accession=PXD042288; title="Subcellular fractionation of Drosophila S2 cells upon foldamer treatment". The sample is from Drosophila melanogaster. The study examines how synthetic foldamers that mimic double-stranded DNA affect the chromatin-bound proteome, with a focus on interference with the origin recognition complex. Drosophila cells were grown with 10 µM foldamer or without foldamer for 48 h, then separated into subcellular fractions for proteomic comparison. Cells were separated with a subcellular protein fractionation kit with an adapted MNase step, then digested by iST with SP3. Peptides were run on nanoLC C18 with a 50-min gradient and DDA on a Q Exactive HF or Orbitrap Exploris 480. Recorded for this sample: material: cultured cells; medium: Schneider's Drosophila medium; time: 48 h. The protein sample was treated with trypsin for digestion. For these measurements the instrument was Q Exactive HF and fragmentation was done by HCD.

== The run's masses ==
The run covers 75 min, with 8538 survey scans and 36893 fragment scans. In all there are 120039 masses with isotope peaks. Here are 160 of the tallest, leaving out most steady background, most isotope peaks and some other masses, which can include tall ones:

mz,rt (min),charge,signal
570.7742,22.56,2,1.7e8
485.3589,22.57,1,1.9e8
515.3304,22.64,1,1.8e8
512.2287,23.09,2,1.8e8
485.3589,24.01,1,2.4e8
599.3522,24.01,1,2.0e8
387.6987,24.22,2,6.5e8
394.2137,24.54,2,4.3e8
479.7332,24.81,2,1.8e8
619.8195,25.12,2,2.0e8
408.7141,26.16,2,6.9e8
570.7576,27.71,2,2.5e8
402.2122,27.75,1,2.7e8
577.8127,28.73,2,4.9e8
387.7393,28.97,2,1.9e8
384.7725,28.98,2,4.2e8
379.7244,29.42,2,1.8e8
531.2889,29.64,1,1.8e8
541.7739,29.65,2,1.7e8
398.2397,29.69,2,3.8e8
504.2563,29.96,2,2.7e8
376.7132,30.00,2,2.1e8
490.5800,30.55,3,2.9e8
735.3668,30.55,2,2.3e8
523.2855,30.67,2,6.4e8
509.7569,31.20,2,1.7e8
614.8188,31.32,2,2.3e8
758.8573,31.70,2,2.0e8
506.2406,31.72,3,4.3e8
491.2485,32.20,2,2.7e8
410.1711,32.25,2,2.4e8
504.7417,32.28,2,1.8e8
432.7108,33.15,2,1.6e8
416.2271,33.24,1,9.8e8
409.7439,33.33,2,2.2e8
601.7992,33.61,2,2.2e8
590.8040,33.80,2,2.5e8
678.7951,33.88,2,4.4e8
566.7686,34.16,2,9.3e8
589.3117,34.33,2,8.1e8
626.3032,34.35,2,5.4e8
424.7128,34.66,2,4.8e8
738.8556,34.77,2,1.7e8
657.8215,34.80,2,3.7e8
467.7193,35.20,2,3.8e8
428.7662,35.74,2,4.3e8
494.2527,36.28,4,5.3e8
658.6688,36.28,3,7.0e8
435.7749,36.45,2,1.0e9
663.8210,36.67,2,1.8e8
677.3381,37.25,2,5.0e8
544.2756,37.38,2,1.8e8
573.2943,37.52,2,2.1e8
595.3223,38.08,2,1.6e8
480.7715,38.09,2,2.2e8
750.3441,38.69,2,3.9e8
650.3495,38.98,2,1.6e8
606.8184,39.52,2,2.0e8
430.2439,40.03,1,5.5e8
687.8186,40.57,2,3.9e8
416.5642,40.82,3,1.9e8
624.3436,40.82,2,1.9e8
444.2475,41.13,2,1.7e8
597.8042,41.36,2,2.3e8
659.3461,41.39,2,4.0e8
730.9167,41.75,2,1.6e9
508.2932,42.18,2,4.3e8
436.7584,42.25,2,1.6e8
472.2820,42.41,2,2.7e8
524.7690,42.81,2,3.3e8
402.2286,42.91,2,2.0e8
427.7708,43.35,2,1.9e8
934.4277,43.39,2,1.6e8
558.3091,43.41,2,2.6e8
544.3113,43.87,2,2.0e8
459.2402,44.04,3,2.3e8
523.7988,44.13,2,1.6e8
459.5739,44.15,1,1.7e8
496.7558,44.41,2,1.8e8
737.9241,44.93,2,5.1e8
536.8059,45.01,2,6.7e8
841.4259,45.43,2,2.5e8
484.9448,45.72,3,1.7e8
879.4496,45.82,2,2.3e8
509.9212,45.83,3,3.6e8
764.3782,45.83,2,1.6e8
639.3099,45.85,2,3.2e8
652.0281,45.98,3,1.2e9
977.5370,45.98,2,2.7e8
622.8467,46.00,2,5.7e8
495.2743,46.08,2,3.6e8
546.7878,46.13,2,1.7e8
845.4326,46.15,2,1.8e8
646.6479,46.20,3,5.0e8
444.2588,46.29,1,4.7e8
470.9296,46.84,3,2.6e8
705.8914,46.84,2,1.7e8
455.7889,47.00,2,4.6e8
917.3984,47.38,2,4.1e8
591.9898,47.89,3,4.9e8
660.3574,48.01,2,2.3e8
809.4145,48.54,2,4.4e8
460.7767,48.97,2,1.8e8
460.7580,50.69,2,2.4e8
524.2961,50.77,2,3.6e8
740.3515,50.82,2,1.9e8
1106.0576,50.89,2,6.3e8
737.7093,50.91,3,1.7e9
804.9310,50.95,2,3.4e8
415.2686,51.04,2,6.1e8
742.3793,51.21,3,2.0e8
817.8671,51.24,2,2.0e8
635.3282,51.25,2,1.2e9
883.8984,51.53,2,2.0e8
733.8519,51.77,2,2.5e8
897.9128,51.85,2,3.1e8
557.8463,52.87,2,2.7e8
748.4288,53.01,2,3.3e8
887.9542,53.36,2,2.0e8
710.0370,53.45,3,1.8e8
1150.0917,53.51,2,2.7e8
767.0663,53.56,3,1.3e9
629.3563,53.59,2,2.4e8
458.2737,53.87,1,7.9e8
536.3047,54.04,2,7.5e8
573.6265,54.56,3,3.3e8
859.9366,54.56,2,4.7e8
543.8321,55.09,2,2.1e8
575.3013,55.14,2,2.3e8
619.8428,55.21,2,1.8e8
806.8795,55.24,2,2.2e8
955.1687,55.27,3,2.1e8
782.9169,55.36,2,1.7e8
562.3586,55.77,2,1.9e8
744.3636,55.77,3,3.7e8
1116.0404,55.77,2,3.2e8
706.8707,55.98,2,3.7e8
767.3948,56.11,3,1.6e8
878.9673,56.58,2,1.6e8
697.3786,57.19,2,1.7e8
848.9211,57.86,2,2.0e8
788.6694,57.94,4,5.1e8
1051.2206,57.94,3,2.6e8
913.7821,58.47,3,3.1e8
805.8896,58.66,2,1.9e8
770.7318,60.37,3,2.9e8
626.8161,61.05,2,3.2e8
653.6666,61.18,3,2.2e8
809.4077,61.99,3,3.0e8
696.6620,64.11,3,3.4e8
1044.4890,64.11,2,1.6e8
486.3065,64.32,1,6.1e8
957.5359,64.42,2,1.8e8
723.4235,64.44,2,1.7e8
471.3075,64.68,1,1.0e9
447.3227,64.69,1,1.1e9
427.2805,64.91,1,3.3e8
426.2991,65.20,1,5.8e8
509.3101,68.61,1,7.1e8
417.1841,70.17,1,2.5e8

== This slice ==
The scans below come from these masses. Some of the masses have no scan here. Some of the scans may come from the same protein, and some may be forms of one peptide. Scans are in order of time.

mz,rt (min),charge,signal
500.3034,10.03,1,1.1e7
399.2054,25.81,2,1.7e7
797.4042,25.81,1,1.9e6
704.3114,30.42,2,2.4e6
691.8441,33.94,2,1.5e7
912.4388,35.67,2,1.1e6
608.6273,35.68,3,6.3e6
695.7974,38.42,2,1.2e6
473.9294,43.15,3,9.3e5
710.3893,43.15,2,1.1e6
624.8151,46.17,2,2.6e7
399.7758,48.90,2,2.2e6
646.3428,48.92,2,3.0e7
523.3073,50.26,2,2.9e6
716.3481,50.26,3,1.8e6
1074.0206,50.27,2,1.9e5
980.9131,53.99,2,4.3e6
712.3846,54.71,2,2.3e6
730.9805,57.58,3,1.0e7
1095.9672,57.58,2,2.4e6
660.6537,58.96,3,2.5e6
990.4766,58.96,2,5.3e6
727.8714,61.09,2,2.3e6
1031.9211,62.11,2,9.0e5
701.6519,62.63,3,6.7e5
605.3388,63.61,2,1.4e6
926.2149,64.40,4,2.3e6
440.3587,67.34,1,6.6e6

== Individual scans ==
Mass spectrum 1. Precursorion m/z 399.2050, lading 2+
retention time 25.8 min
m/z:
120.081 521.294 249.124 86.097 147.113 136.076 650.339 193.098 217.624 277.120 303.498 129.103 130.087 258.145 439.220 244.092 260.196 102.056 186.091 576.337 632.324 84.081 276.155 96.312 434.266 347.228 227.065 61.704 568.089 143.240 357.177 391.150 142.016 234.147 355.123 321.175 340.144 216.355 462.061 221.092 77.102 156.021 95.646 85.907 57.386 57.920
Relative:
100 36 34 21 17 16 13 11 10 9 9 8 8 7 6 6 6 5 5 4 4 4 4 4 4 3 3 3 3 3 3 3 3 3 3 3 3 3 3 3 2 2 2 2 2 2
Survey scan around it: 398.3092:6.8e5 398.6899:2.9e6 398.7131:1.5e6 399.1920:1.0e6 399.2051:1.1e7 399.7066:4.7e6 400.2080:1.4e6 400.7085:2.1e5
Assignments:
y1 +K: 147.113
y2 +I: 260.196
y3 +S: 347.228
y4 +S: 434.266
y5 +S: 521.294
y6 +E: 650.339
b2 +FE: 277.120
y1-18: 129.103
y1-17: 130.087
y6-18: 632.324
a2: 249.124
internal-ESSS: 391.150
Imm-K-17: 84.081
Imm-L/I: 86.097
Imm-E: 102.056
Imm-F: 120.081
Top candidate: FESSSIK 99%
Protein: Protein disulfide-isomerase (ERp60, Q3YMU0)

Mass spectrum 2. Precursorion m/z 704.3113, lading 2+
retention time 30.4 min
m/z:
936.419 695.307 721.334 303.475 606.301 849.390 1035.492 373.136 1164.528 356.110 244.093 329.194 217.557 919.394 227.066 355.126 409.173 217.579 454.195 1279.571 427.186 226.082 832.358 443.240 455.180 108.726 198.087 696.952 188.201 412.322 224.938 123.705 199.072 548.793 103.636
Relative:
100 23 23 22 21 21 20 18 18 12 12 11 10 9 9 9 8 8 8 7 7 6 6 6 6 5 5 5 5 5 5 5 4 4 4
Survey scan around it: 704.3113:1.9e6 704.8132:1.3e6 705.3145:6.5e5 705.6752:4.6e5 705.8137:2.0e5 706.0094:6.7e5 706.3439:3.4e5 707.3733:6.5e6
Assignments:
y3 +GPR: 329.194
y4 +N: 443.240
y5 +Y: 606.301
y6 +D: 721.334
y7 +Q: 849.390
y8 +S: 936.419
y9 +V: 1035.492
y10 +E: 1164.528
y11 +D: 1279.571
b2 +QD: 244.093
b3 +E: 373.136
y7-17: 832.358
y8-17: 919.394
b2-18: 226.082
b2-17: 227.066
b3-18: 355.126
b3-17: 356.110
b4-18: 454.195
b4-17: 455.180
precursor-18^2+: 695.307
Top candidate: QDEVSQDYNGPR 99%
Protein: Protein disulfide-isomerase (ERp60, Q3YMU0)

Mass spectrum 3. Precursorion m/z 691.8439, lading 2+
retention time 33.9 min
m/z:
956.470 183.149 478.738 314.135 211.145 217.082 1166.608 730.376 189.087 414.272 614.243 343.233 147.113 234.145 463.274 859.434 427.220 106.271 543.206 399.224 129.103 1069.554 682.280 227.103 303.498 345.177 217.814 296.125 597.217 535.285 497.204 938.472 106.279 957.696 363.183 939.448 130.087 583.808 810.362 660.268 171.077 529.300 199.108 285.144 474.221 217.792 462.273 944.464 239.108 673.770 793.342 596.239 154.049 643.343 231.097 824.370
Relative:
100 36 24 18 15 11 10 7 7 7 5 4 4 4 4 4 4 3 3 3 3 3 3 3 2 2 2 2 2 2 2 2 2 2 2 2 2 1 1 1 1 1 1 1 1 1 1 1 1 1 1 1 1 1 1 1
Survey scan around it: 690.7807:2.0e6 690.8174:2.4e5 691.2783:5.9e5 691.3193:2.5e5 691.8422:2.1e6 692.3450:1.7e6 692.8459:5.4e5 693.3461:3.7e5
Assignments:
y1 +K: 147.113
y3 +PV: 343.233
y4 +A: 414.272
y5 +D: 529.300
y6 +N: 643.343
y7 +S: 730.376
y9 +PE: 956.470
y9^2+: 478.738
y10 +I: 1069.554
y10^2+: 535.285
y11 +P: 1166.608
y11^2+: 583.808
b2 +SE: 217.082
b3 +P: 314.135
b4 +I: 427.220
y1-18: 129.103
y1-17: 130.087
y9-17: 939.448
b3-18: 296.125
a2: 189.087
a4: 399.224
internal-PI-28: 183.149
internal-EP-28: 199.108
internal-PI: 211.145
internal-EP: 227.103
internal-PESND: 543.206
internal-PESNDA: 614.243
Top candidate: SEPIPESNDAPVK 99%
Protein: Protein disulfide-isomerase (ERp60, Q3YMU0)

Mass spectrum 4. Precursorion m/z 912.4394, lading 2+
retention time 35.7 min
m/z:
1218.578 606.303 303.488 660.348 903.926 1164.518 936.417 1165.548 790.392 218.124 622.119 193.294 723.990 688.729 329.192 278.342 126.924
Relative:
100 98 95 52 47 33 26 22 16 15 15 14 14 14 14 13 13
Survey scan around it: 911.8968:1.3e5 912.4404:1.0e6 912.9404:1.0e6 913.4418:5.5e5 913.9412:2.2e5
Against scan 2, the neutral mass is about 416.26 Da heavier. Recurring here: scan 2's y3, y5, y8 and y10. Moved by the same mass: that scan's b2 to 660.348 (b5 here).
Assignments:
y3 +GPR: 329.192
y5 +YN: 606.303
y8 +SQD: 936.417
y10 +EV: 1164.518
b5: 660.348
b10: 1218.578
precursor-17^2+: 903.926
Top candidate: IFRQDEVSQDYNGPR 90%
Protein: Protein disulfide-isomerase (ERp60, Q3YMU0)

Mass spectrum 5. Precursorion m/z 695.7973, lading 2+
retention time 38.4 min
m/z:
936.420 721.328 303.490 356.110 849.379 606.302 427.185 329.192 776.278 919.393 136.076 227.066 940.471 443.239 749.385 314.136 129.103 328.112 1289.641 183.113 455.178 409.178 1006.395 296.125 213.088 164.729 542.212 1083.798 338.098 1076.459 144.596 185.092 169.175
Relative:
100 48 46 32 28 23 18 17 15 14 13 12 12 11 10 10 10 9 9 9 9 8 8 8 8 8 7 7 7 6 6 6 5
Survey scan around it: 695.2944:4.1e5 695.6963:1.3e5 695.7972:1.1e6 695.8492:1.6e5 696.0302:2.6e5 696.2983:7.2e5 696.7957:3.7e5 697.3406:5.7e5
Compared with scan 2, this peptide measures about 17.03 Da lighter. Shared peaks include scan 2's y3, y4, y5, y6, y7 and y8. Shifted by that mass: that scan's b2 to 227.066, b3 to 356.110.
Assignments:
y3 +GPR: 329.192
y4 +N: 443.239
y5 +Y: 606.302
y6 +D: 721.328
y7 +Q: 849.379
y8 +S: 936.420
b2 +[Gln->pyro-Glu]-QD: 227.066
b3 +E: 356.110
b4 +V: 455.178
b5 +S: 542.212
y8-17: 919.393
b3-18: 338.098
a3: 328.112
a4: 427.185
Imm-Y: 136.076
Top candidate: [Gln->pyro-Glu]-QDEVSQDYNGPR 99%
Protein: Protein disulfide-isomerase (ERp60, Q3YMU0)

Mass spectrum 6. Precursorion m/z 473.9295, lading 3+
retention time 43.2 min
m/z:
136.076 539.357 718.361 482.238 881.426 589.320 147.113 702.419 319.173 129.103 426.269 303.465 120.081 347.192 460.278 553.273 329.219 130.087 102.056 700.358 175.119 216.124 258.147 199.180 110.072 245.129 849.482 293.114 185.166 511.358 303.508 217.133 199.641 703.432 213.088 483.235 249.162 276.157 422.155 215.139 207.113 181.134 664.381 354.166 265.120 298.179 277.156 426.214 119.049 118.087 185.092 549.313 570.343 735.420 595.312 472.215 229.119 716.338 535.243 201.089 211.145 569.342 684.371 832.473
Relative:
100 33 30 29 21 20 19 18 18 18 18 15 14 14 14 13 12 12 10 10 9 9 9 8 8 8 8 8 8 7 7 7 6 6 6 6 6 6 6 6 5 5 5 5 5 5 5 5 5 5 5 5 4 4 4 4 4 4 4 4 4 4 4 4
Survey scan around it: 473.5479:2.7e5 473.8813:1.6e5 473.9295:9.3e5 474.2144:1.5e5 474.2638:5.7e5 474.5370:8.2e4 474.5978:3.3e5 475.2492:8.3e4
Assignments:
y1 +K: 147.113
y2 +E: 276.157
y3 +A: 347.192
y4 +L: 460.278
y5 +E: 589.320
y6 +E: 718.361
y7 +Y: 881.426
b3 +KLS: 329.219
b4 +P: 426.269
b5 +I: 539.357
b6 +Y: 702.419
y1-18: 129.103
y1-17: 130.087
y2-18: 258.147
y6-18: 700.358
a5: 511.358
internal-SP: 185.092
internal-AE: 201.089
internal-PI: 211.145
internal-IY-28: 249.162
internal-YE-28: 265.120
internal-IY: 277.156
internal-YE: 293.114
internal-LSP: 298.179
internal-YEE: 422.155
internal-IYEE: 535.243
Imm-E: 102.056
Imm-Y: 136.076
Top candidate: KLSPIYEELAEK 99%
Protein: Protein disulfide-isomerase (ERp60, Q3YMU0)

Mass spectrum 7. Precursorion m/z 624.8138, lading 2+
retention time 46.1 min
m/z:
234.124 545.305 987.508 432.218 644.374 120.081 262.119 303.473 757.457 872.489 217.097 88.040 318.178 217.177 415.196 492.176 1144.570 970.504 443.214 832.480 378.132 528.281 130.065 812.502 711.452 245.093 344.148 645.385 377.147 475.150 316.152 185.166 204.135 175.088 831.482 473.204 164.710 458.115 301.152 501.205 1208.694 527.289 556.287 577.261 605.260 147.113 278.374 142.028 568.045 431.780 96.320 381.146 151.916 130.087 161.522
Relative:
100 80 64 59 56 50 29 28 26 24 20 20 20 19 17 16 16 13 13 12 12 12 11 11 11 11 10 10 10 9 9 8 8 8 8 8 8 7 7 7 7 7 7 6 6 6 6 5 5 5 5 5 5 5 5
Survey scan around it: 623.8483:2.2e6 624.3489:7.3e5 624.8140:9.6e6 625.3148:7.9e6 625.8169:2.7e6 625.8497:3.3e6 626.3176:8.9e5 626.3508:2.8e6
Assignments:
y1 +K: 147.113
y2 +G: 204.135
y3 +N: 318.178
y4 +N: 432.218
y5 +I: 545.305
y6 +V: 644.374
y7 +L: 757.457
y8 +D: 872.489
y9 +D: 987.508
b2 +NF: 262.119
b3 +D: 377.147
b4 +D: 492.176
b5 +L: 605.260
y1-17: 130.087
y3-17: 301.152
y4-17: 415.196
y5-17: 528.281
b2-17: 245.093
b4-17: 475.150
a2: 234.124
a5: 577.261
internal-DDL: 344.148
internal-FDD: 378.132
internal-DDLV: 443.214
Imm-D: 88.040
Imm-F: 120.081
Top candidate: NFDDLVINNGK 99%
Protein: Protein disulfide-isomerase (ERp60, Q3YMU0)

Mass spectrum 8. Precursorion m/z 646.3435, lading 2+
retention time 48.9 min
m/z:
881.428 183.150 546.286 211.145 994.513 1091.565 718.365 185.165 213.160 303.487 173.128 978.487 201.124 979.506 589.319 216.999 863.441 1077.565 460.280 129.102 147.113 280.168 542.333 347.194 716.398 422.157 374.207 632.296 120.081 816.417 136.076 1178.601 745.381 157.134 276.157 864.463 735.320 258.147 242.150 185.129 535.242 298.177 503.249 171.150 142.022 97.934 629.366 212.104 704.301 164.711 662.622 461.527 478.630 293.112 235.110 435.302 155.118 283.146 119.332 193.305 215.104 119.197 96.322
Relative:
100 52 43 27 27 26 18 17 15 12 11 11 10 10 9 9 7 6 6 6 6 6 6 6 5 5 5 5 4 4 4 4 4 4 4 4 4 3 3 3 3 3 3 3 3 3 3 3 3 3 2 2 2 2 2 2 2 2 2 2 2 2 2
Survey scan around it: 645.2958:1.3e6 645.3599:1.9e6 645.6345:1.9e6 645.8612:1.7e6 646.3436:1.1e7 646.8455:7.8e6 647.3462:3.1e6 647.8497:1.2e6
Relative to scan 6, the neutral mass is about 128.09 Da lighter. The peaks in common include scan 6's y1, y2, y3, y4, y5, y6 and y7. Moved by the same mass: scan 6's b3 to 201.124 (b2 here), b4 to 298.177 (b3 here).
Assignments:
y1 +K: 147.113
y2 +E: 276.157
y3 +A: 347.194
y4 +L: 460.280
y5 +E: 589.319
y6 +E: 718.365
y7 +Y: 881.428
y8 +I: 994.513
y9 +P: 1091.565
y9^2+: 546.286
y10 +S: 1178.601
b2 +LS: 201.124
b3 +P: 298.177
y1-18: 129.102
y2-18: 258.147
b3-18: 280.168
a2: 173.128
internal-LA-28: 157.134
internal-PI-28: 183.150
internal-LA: 185.129
internal-PI: 211.145
internal-YE: 293.112
internal-PIY: 374.207
internal-YEE: 422.157
internal-PIYE: 503.249
internal-IYEE: 535.242
internal-PIYEE: 632.296
internal-PIYEEL: 745.381
Imm-Y: 136.076
Top candidate: LSPIYEELAEK 99%
Protein: Protein disulfide-isomerase (ERp60, Q3YMU0)

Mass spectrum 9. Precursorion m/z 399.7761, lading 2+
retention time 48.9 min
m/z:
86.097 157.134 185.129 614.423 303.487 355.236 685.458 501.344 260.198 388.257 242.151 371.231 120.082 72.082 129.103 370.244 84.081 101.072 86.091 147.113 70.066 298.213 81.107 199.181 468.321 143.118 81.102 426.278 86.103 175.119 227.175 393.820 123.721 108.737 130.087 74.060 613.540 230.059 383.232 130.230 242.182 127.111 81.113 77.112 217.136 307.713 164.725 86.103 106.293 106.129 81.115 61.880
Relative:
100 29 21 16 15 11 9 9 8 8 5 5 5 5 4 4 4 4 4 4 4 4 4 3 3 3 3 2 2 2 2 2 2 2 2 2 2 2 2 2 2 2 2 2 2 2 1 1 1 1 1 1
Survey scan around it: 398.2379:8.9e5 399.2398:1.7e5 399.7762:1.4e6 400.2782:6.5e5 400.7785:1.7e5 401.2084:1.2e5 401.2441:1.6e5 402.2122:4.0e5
Assignments:
y1 +K: 147.113
y2 +L: 260.198
y3 +Q: 388.257
y4 +L: 501.344
y5 +L: 614.423
y5^2+: 307.713
y6 +A: 685.458
b2 +LA: 185.129
b3 +L: 298.213
y1-18: 129.103
y1-17: 130.087
y3-18: 370.244
y3-17: 371.231
a2: 157.134
internal-LL-28: 199.181
internal-LL: 227.175
internal-LQ: 242.151
internal-LLQ: 355.236
internal-LLQL: 468.321
Imm-K-17: 84.081
Imm-L/I: 86.097
Imm-Q: 101.072
Top candidate: LALLQLK 99%
Protein: omega-amidase (Dmel\CG8132, Q9VHE4)

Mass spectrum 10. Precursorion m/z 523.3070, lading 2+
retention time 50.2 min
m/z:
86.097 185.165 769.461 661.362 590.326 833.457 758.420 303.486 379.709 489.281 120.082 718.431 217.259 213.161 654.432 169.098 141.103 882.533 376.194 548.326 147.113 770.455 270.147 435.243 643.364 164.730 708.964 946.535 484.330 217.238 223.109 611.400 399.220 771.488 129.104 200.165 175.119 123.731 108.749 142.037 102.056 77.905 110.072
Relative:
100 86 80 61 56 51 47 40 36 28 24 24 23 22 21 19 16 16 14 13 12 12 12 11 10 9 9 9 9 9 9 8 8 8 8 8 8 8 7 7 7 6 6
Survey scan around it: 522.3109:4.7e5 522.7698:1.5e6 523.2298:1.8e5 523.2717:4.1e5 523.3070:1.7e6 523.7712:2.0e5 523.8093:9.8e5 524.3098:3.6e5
Assignments:
y1 +R: 175.119
y3 +IM[Oxidation]: 435.243
y4 +L: 548.326
y6 +GL: 718.431
y7 +D: 833.457
y8 +L: 946.535
b2 +VL: 213.161
y4-64: 484.330
y6-64: 654.432
y7-64: 769.461
a2: 185.165
Imm-L/I: 86.097
Top candidate: VLDGLLIM[Oxidation]R 99%
Protein: Peptidyl-prolyl cis-trans isomerase (Dmel\CG17266, Q4V5H1)

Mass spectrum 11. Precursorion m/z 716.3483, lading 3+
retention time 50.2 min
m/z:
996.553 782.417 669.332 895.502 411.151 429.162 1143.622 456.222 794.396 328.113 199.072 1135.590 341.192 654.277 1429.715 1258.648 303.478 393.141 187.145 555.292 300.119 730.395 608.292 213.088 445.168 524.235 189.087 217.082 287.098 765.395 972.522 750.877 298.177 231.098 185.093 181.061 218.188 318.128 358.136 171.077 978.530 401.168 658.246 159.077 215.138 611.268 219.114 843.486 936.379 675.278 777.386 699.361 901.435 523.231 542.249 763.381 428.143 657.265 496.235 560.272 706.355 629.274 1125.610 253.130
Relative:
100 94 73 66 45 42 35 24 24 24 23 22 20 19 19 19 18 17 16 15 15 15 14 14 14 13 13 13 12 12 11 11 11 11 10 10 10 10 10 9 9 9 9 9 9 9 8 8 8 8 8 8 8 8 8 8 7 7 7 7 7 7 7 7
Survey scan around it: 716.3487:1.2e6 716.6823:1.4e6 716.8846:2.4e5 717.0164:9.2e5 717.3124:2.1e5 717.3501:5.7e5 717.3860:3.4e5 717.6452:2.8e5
Assignments:
y3 +GHK: 341.192
y4 +D: 456.222
y5 +V: 555.292
y6 +N: 669.332
y7 +I: 782.417
y8 +I: 895.502
y9 +T: 996.553
y10 +F: 1143.622
y11 +D: 1258.648
y13 +GN: 1429.715
y14^2+ +A: 750.877
y15^2+ +S: 794.396
b2 +ES: 217.082
y7-17: 765.395
y9-18: 978.530
y10-18: 1125.610
y13-18^2+: 706.355
b2-18: 199.072
b3-18: 328.113
b4-18: 429.162
b5-18: 542.249
b6-18: 629.274
a2: 189.087
a3: 318.128
internal-SA: 159.077
internal-TL-28: 187.145
internal-ET-18: 213.088
internal-TL: 215.138
internal-ET: 231.098
internal-GND: 287.098
internal-AGND: 358.136
Top candidate: ESETLSAGNDFTIINVDGHK 99%
Protein: omega-amidase (Dmel\CG8132, Q9VHE4)

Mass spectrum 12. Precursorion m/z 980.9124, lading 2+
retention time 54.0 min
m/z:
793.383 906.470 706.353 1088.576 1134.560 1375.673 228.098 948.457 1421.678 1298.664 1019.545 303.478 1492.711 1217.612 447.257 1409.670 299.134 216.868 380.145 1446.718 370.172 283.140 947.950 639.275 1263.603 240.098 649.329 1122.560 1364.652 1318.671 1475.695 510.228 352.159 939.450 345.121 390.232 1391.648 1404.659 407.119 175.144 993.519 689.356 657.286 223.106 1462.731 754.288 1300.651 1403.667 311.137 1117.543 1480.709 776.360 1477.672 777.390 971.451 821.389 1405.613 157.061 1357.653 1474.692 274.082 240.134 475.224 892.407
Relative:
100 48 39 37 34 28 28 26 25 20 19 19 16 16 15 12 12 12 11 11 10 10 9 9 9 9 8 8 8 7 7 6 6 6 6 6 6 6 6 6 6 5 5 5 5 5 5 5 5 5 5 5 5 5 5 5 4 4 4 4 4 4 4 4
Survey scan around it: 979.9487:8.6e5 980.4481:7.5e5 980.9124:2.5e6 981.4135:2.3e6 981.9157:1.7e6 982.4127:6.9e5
Assignments: none made
Top candidate: no reliable match

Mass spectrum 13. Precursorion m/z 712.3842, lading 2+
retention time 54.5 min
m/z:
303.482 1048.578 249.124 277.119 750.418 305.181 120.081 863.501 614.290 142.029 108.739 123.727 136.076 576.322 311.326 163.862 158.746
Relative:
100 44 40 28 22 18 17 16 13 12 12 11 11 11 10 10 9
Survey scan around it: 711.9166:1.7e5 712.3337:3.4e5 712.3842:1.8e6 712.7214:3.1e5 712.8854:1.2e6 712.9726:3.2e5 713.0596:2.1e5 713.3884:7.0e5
Assignments:
y3 +ASK: 305.181
y7: 750.418
y8 +I: 863.501
y10 +GQ: 1048.578
b2 +EF: 277.119
a2: 249.124
Imm-F: 120.081
Top candidate: EFVGQINFAIASK 90%
Protein: Protein disulfide-isomerase (ERp60, Q3YMU0)

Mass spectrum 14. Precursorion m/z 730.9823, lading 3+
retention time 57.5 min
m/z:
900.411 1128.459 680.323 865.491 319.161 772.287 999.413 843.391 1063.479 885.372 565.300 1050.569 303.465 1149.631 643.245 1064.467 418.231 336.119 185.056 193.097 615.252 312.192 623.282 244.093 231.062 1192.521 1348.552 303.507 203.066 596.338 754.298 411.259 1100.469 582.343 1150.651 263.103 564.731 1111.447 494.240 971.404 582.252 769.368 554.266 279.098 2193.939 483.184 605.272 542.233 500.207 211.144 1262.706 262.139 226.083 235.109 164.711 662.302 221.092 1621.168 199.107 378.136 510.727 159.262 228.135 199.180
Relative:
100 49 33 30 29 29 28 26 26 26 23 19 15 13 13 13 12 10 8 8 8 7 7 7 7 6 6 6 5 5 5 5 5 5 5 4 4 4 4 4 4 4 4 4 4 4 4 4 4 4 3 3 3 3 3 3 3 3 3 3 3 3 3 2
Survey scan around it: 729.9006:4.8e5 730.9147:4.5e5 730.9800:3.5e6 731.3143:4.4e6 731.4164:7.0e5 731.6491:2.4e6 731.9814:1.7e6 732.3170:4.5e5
Assignments:
y2 +DK: 262.139
y3 +G: 319.161
y4 +V: 418.231
y5 +F: 565.300
y6 +D: 680.323
y7 +Y: 843.391
y8 +G: 900.411
y9 +Y: 1063.479
y10 +E: 1192.521
y15^3+: 605.272
b2 +DD: 231.062
b3 +F: 378.136
b5 +QH: 643.245
b6 +E: 772.287
b7 +L: 885.372
b8 +N: 999.413
b8^2+: 500.207
b9 +E: 1128.459
b9^2+: 564.731
b11 +YG: 1348.552
y6-18: 662.302
b9-17: 1111.447
a2: 203.066
a5: 615.252
a9: 1100.469
internal-YG-28: 193.097
internal-YG: 221.092
internal-NE-18: 226.083
internal-LN: 228.135
internal-DF-28: 235.109
internal-NE: 244.093
internal-DF: 263.103
internal-YD: 279.098
internal-GYD: 336.119
internal-GYDF: 483.184
internal-FQHE: 542.233
Top candidate: DDFQHELNEYGYDFVGDK 99%
Protein: Protein disulfide-isomerase (ERp60, Q3YMU0)

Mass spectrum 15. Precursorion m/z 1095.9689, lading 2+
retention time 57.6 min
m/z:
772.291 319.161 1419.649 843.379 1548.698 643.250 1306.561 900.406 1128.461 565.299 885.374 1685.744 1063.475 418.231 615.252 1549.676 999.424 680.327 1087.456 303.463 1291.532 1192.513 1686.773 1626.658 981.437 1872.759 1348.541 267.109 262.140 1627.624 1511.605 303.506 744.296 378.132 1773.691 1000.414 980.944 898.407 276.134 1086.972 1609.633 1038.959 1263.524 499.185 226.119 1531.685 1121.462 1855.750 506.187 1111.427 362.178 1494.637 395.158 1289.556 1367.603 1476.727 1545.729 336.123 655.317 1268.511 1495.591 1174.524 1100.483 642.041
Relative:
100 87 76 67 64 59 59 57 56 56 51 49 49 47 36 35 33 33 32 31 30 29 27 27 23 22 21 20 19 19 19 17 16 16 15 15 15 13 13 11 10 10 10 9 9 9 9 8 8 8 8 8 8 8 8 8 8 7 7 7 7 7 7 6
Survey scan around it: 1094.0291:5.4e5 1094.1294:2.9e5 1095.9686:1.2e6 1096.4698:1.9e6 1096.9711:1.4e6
Same neutral mass as scan 14, at another charge and at about the same time. Recurring here: that scan's y3, y4, y5, y6, y7, y8, y9 and y10.
Assignments:
y2 +DK: 262.140
y3 +G: 319.161
y4 +V: 418.231
y5 +F: 565.299
y6 +D: 680.327
y7 +Y: 843.379
y8 +G: 900.406
y9 +Y: 1063.475
y10 +E: 1192.513
y11 +N: 1306.561
y12 +L: 1419.649
y13 +E: 1548.698
y14 +H: 1685.744
y16^2+ +FQ: 980.944
b3 +DDF: 378.132
b4 +Q: 506.187
b5 +H: 643.250
b6 +E: 772.291
b7 +L: 885.374
b8 +N: 999.424
b9 +E: 1128.461
b10 +Y: 1291.532
b11 +G: 1348.541
b12 +Y: 1511.605
b13 +D: 1626.658
b14 +F: 1773.691
b15 +V: 1872.759
y10-18: 1174.524
y11-17: 1289.556
y13-17: 1531.685
y15-18^2+: 898.407
b9-17: 1111.427
b13-17: 1609.633
b15-17: 1855.750
a5: 615.252
a6: 744.296
a10: 1263.524
precursor-18^2+: 1086.972
precursor-17^2+: 1087.456
internal-HE: 267.109
internal-FQ: 276.134
internal-YGYD: 499.185
Top candidate: DDFQHELNEYGYDFVGDK 99%
Protein: Protein disulfide-isomerase (ERp60, Q3YMU0)

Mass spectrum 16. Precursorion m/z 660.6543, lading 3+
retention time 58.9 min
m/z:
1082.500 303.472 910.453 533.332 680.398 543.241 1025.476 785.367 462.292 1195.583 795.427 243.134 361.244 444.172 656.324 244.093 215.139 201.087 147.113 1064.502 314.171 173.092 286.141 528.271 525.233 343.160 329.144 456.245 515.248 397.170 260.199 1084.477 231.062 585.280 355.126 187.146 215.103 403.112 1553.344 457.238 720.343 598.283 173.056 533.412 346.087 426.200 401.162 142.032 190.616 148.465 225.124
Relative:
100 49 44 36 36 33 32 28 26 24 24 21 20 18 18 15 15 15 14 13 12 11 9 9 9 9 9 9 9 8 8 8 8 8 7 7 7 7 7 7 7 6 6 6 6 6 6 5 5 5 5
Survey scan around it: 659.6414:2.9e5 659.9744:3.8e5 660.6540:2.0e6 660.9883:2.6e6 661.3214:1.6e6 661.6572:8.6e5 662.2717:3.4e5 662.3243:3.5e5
Assignments:
y1 +K: 147.113
y2 +L: 260.199
y3 +T: 361.244
y4 +T: 462.292
y5 +A: 533.332
y6 +F: 680.398
y7 +D: 795.427
y8 +D: 910.453
y9 +D: 1025.476
y10 +G: 1082.500
y11 +L: 1195.583
b2 +AE: 201.087
b3 +Q: 329.144
b4 +D: 444.172
b5 +V: 543.241
b6 +L: 656.324
b7 +E: 785.367
b5-18: 525.233
a2: 173.092
a5: 515.248
internal-GD: 173.056
internal-TL-28: 187.146
internal-DV: 215.103
internal-TL: 215.139
internal-LE-18: 225.124
internal-DD: 231.062
internal-LE: 243.134
internal-QD: 244.093
internal-LGD: 286.141
internal-QDV: 343.160
internal-DDD: 346.087
internal-GDDD: 403.112
internal-QDVL: 456.245
Top candidate: AEQDVLELGDDDFATTLK 99%
Protein: Protein disulfide-isomerase (ERp60, Q3YMU0)

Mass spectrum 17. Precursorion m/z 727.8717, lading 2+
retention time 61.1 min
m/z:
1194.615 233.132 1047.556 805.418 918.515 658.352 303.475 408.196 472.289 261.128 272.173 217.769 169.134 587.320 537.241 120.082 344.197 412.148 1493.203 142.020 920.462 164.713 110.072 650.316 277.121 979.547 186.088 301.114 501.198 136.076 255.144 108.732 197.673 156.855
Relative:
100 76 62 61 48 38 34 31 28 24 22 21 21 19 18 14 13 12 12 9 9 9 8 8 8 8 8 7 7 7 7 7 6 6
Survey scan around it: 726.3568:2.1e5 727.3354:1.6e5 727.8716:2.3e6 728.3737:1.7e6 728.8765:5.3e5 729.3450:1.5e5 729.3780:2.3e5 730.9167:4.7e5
Assignments:
y2 +PR: 272.173
y4 +TV: 472.289
y5 +D: 587.320
y6 +A: 658.352
y7 +F: 805.418
y8 +L: 918.515
y9 +E: 1047.556
y10 +F: 1194.615
b2 +M[Oxidation]I: 261.128
b3 +F: 408.196
b4 +E: 537.241
b5 +L: 650.316
y2-17: 255.144
b3-64: 344.197
a2: 233.132
internal-FE: 277.121
Imm-F: 120.082
Top candidate: M[Oxidation]IFELFADTVPR 99%
Protein: Peptidyl-prolyl cis-trans isomerase (Dmel\CG17266, Q4V5H1)

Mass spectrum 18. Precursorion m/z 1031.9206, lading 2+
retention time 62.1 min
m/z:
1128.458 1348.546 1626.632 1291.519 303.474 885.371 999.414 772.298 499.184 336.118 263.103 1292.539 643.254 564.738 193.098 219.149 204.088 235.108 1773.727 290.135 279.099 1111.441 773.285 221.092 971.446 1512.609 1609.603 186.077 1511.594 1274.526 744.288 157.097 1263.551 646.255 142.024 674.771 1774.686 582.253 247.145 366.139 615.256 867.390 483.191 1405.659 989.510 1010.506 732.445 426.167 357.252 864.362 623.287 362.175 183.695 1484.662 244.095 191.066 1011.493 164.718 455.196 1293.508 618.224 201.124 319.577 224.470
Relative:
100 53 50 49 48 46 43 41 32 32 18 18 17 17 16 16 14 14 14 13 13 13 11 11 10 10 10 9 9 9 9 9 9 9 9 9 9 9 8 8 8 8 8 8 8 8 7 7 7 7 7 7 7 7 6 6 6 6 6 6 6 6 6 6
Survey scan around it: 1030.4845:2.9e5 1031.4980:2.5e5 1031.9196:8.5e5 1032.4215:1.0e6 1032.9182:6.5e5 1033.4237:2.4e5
Compared with scan 15, this peptide measures about 128.10 Da lighter. Recurring here: that scan's b7, b8, b9, b10, b11, b12, b13 and b14. Shifted by that mass: scan 15's y3 to 191.066 (y2 here), y4 to 290.135 (y3 here).
Assignments:
y2 +GD: 191.066
y3 +V: 290.135
b5: 643.254
b6 +E: 772.298
b7 +L: 885.371
b8 +N: 999.414
b9 +E: 1128.458
b9^2+: 564.738
b10 +Y: 1291.519
b10^2+: 646.255
b11 +G: 1348.546
b11^2+: 674.771
b12 +Y: 1511.594
b13 +D: 1626.632
b14 +F: 1773.727
y11-17: 1274.526
b9-17: 1111.441
b13-17: 1609.603
a5: 615.256
internal-VG: 157.097
internal-YG-28: 193.098
internal-FV-28: 219.149
internal-YG: 221.092
internal-DF-28: 235.108
internal-FV: 247.145
internal-DF: 263.103
internal-YD: 279.099
internal-GYD: 336.118
internal-YDF: 426.167
internal-YGYD: 499.184
b12 isotope: 1512.609
Top candidate: DDFQHELNEYGYDFVGD 98%
Protein: Protein disulfide-isomerase (ERp60, Q3YMU0)

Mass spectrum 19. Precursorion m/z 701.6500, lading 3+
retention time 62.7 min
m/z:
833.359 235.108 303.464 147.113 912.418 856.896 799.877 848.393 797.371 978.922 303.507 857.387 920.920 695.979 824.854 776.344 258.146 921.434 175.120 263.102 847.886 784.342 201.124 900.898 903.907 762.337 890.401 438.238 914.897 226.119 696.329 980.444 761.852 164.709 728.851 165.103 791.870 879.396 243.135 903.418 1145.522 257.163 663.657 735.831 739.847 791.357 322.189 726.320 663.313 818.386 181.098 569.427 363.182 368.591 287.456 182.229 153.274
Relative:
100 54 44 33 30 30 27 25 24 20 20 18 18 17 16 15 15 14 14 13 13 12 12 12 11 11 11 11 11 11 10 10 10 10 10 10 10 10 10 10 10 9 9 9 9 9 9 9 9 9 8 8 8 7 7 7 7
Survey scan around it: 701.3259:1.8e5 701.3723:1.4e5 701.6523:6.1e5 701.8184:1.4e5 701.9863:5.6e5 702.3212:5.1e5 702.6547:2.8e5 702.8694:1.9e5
Assignments:
y1 +K: 147.113
y3 +YQ: 438.238
y13^2+: 799.877
y14^2+ +N: 856.896
y15^2+ +Q: 920.920
y16^3+ +F: 663.313
b2 +DF: 263.102
y2-18: 257.163
y2-17: 258.146
y13-17^2+: 791.357
y14-18^2+: 847.886
y14-17^2+: 848.393
y15-17^2+: 912.418
a2: 235.108
precursor-17^3+: 695.979
Top candidate: DFQNPLITAYYSVDYQK and a calcium ion in place of two protons (+37.947 Da), position not fixed by the fragments 40%
Protein: Protein disulfide-isomerase (ERp60, Q3YMU0), if the peptide is right

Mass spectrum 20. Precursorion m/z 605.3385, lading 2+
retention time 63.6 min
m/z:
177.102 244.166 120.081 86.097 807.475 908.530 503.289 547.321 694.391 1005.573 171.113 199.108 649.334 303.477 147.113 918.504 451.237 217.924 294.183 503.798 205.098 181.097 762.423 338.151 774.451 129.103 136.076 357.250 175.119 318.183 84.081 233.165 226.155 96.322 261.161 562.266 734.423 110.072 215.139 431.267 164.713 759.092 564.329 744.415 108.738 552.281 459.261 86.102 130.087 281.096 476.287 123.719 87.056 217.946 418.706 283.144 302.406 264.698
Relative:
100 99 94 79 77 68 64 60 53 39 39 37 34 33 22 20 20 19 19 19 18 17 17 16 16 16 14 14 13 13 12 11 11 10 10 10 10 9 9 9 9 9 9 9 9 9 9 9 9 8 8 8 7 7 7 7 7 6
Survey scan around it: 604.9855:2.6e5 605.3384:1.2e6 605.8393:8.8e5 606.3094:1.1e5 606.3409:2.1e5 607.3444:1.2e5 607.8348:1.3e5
Assignments:
y1 +K: 147.113
y2 +P: 244.166
y3 +L: 357.250
y4 +W[Trp->Kynurenin]: 547.321
y5 +F: 694.391
y6 +L: 807.475
y7 +T: 908.530
y8 +P: 1005.573
y8^2+: 503.289
b2 +GF: 205.098
y1-18: 129.103
y1-17: 130.087
y2-18: 226.155
a2: 177.102
internal-PT-28: 171.113
internal-PT-18: 181.097
internal-PT: 199.108
internal-TL: 215.139
internal-LF-28: 233.165
internal-LF: 261.161
internal-FW[Trp->Kynurenin]: 338.151
internal-LFW[Trp->Kynurenin]: 451.237
internal-FPTL: 459.261
internal-TLFW[Trp->Kynurenin]: 552.281
internal-PTLFW[Trp->Kynurenin]: 649.334
internal-PTLFW[Trp->Kynurenin]L: 762.423
Imm-K-17: 84.081
Imm-L/I: 86.097
Imm-F: 120.081
Top candidate: GFPTLFW[Trp->Kynurenin]LPK 90%
Protein: Protein disulfide-isomerase (ERp60, Q3YMU0)

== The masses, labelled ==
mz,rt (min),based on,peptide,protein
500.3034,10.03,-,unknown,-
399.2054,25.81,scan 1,FESSSIK,ERp60
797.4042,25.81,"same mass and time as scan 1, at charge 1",FESSSIK,ERp60
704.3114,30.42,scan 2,QDEVSQDYNGPR,ERp60
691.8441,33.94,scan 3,SEPIPESNDAPVK,ERp60
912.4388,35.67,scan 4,IFRQDEVSQDYNGPR,ERp60
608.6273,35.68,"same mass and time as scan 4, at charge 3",IFRQDEVSQDYNGPR,ERp60
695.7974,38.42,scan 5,[Gln->pyro-Glu]-QDEVSQDYNGPR,ERp60
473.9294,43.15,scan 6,KLSPIYEELAEK,ERp60
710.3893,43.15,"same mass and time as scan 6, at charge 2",KLSPIYEELAEK,ERp60
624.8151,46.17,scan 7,NFDDLVINNGK,ERp60
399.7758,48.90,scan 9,LALLQLK,omega-amidase (Q9VHE4)
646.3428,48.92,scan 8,LSPIYEELAEK,ERp60
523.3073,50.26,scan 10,VLDGLLIM[Oxidation]R,Peptidyl-prolyl cis-trans isomerase (Q4V5H1)
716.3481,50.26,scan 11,ESETLSAGNDFTIINVDGHK,omega-amidase (Q9VHE4)
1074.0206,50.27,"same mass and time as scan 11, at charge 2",ESETLSAGNDFTIINVDGHK,omega-amidase (Q9VHE4)
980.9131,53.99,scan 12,unknown,-
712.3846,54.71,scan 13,EFVGQINFAIASK,ERp60
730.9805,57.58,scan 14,DDFQHELNEYGYDFVGDK,ERp60
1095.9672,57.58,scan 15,DDFQHELNEYGYDFVGDK,ERp60
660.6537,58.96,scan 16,AEQDVLELGDDDFATTLK,ERp60
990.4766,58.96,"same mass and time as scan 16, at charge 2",AEQDVLELGDDDFATTLK,ERp60
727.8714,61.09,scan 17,M[Oxidation]IFELFADTVPR,Peptidyl-prolyl cis-trans isomerase (Q4V5H1)
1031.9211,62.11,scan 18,DDFQHELNEYGYDFVGD,ERp60
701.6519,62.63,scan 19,"DFQNPLITAYYSVDYQK, carrying a calcium ion in place of two protons (+37.947 Da) at an undetermined site (only a guess)","ERp60, if the peptide is right"
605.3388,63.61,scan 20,GFPTLFW[Trp->Kynurenin]LPK,ERp60
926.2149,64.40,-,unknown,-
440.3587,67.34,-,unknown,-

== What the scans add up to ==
- Scans 1, 2, 3, 4, 5, 6, 7, 8, 13, 14, 15, 16, 18 and 20: 12 peptides of Protein disulfide-isomerase (ERp60, Q3YMU0). These scans cover residues 20-37, 103-117, 212-218, 283-313, 355-367, 373-383, 399-410 and 436-445 of its 489 residues. Scan 19 may belong here too.
- Scans 9 and 11: 2 peptides of omega-amidase (Dmel\CG8132, Q9VHE4). These scans cover residues 10-16 and 135-154 of its 283 residues.
- Scans 10 and 17: 2 peptides of Peptidyl-prolyl cis-trans isomerase (Dmel\CG17266, Q4V5H1). These scans cover residues 33-44 and 150-158 of its 183 residues.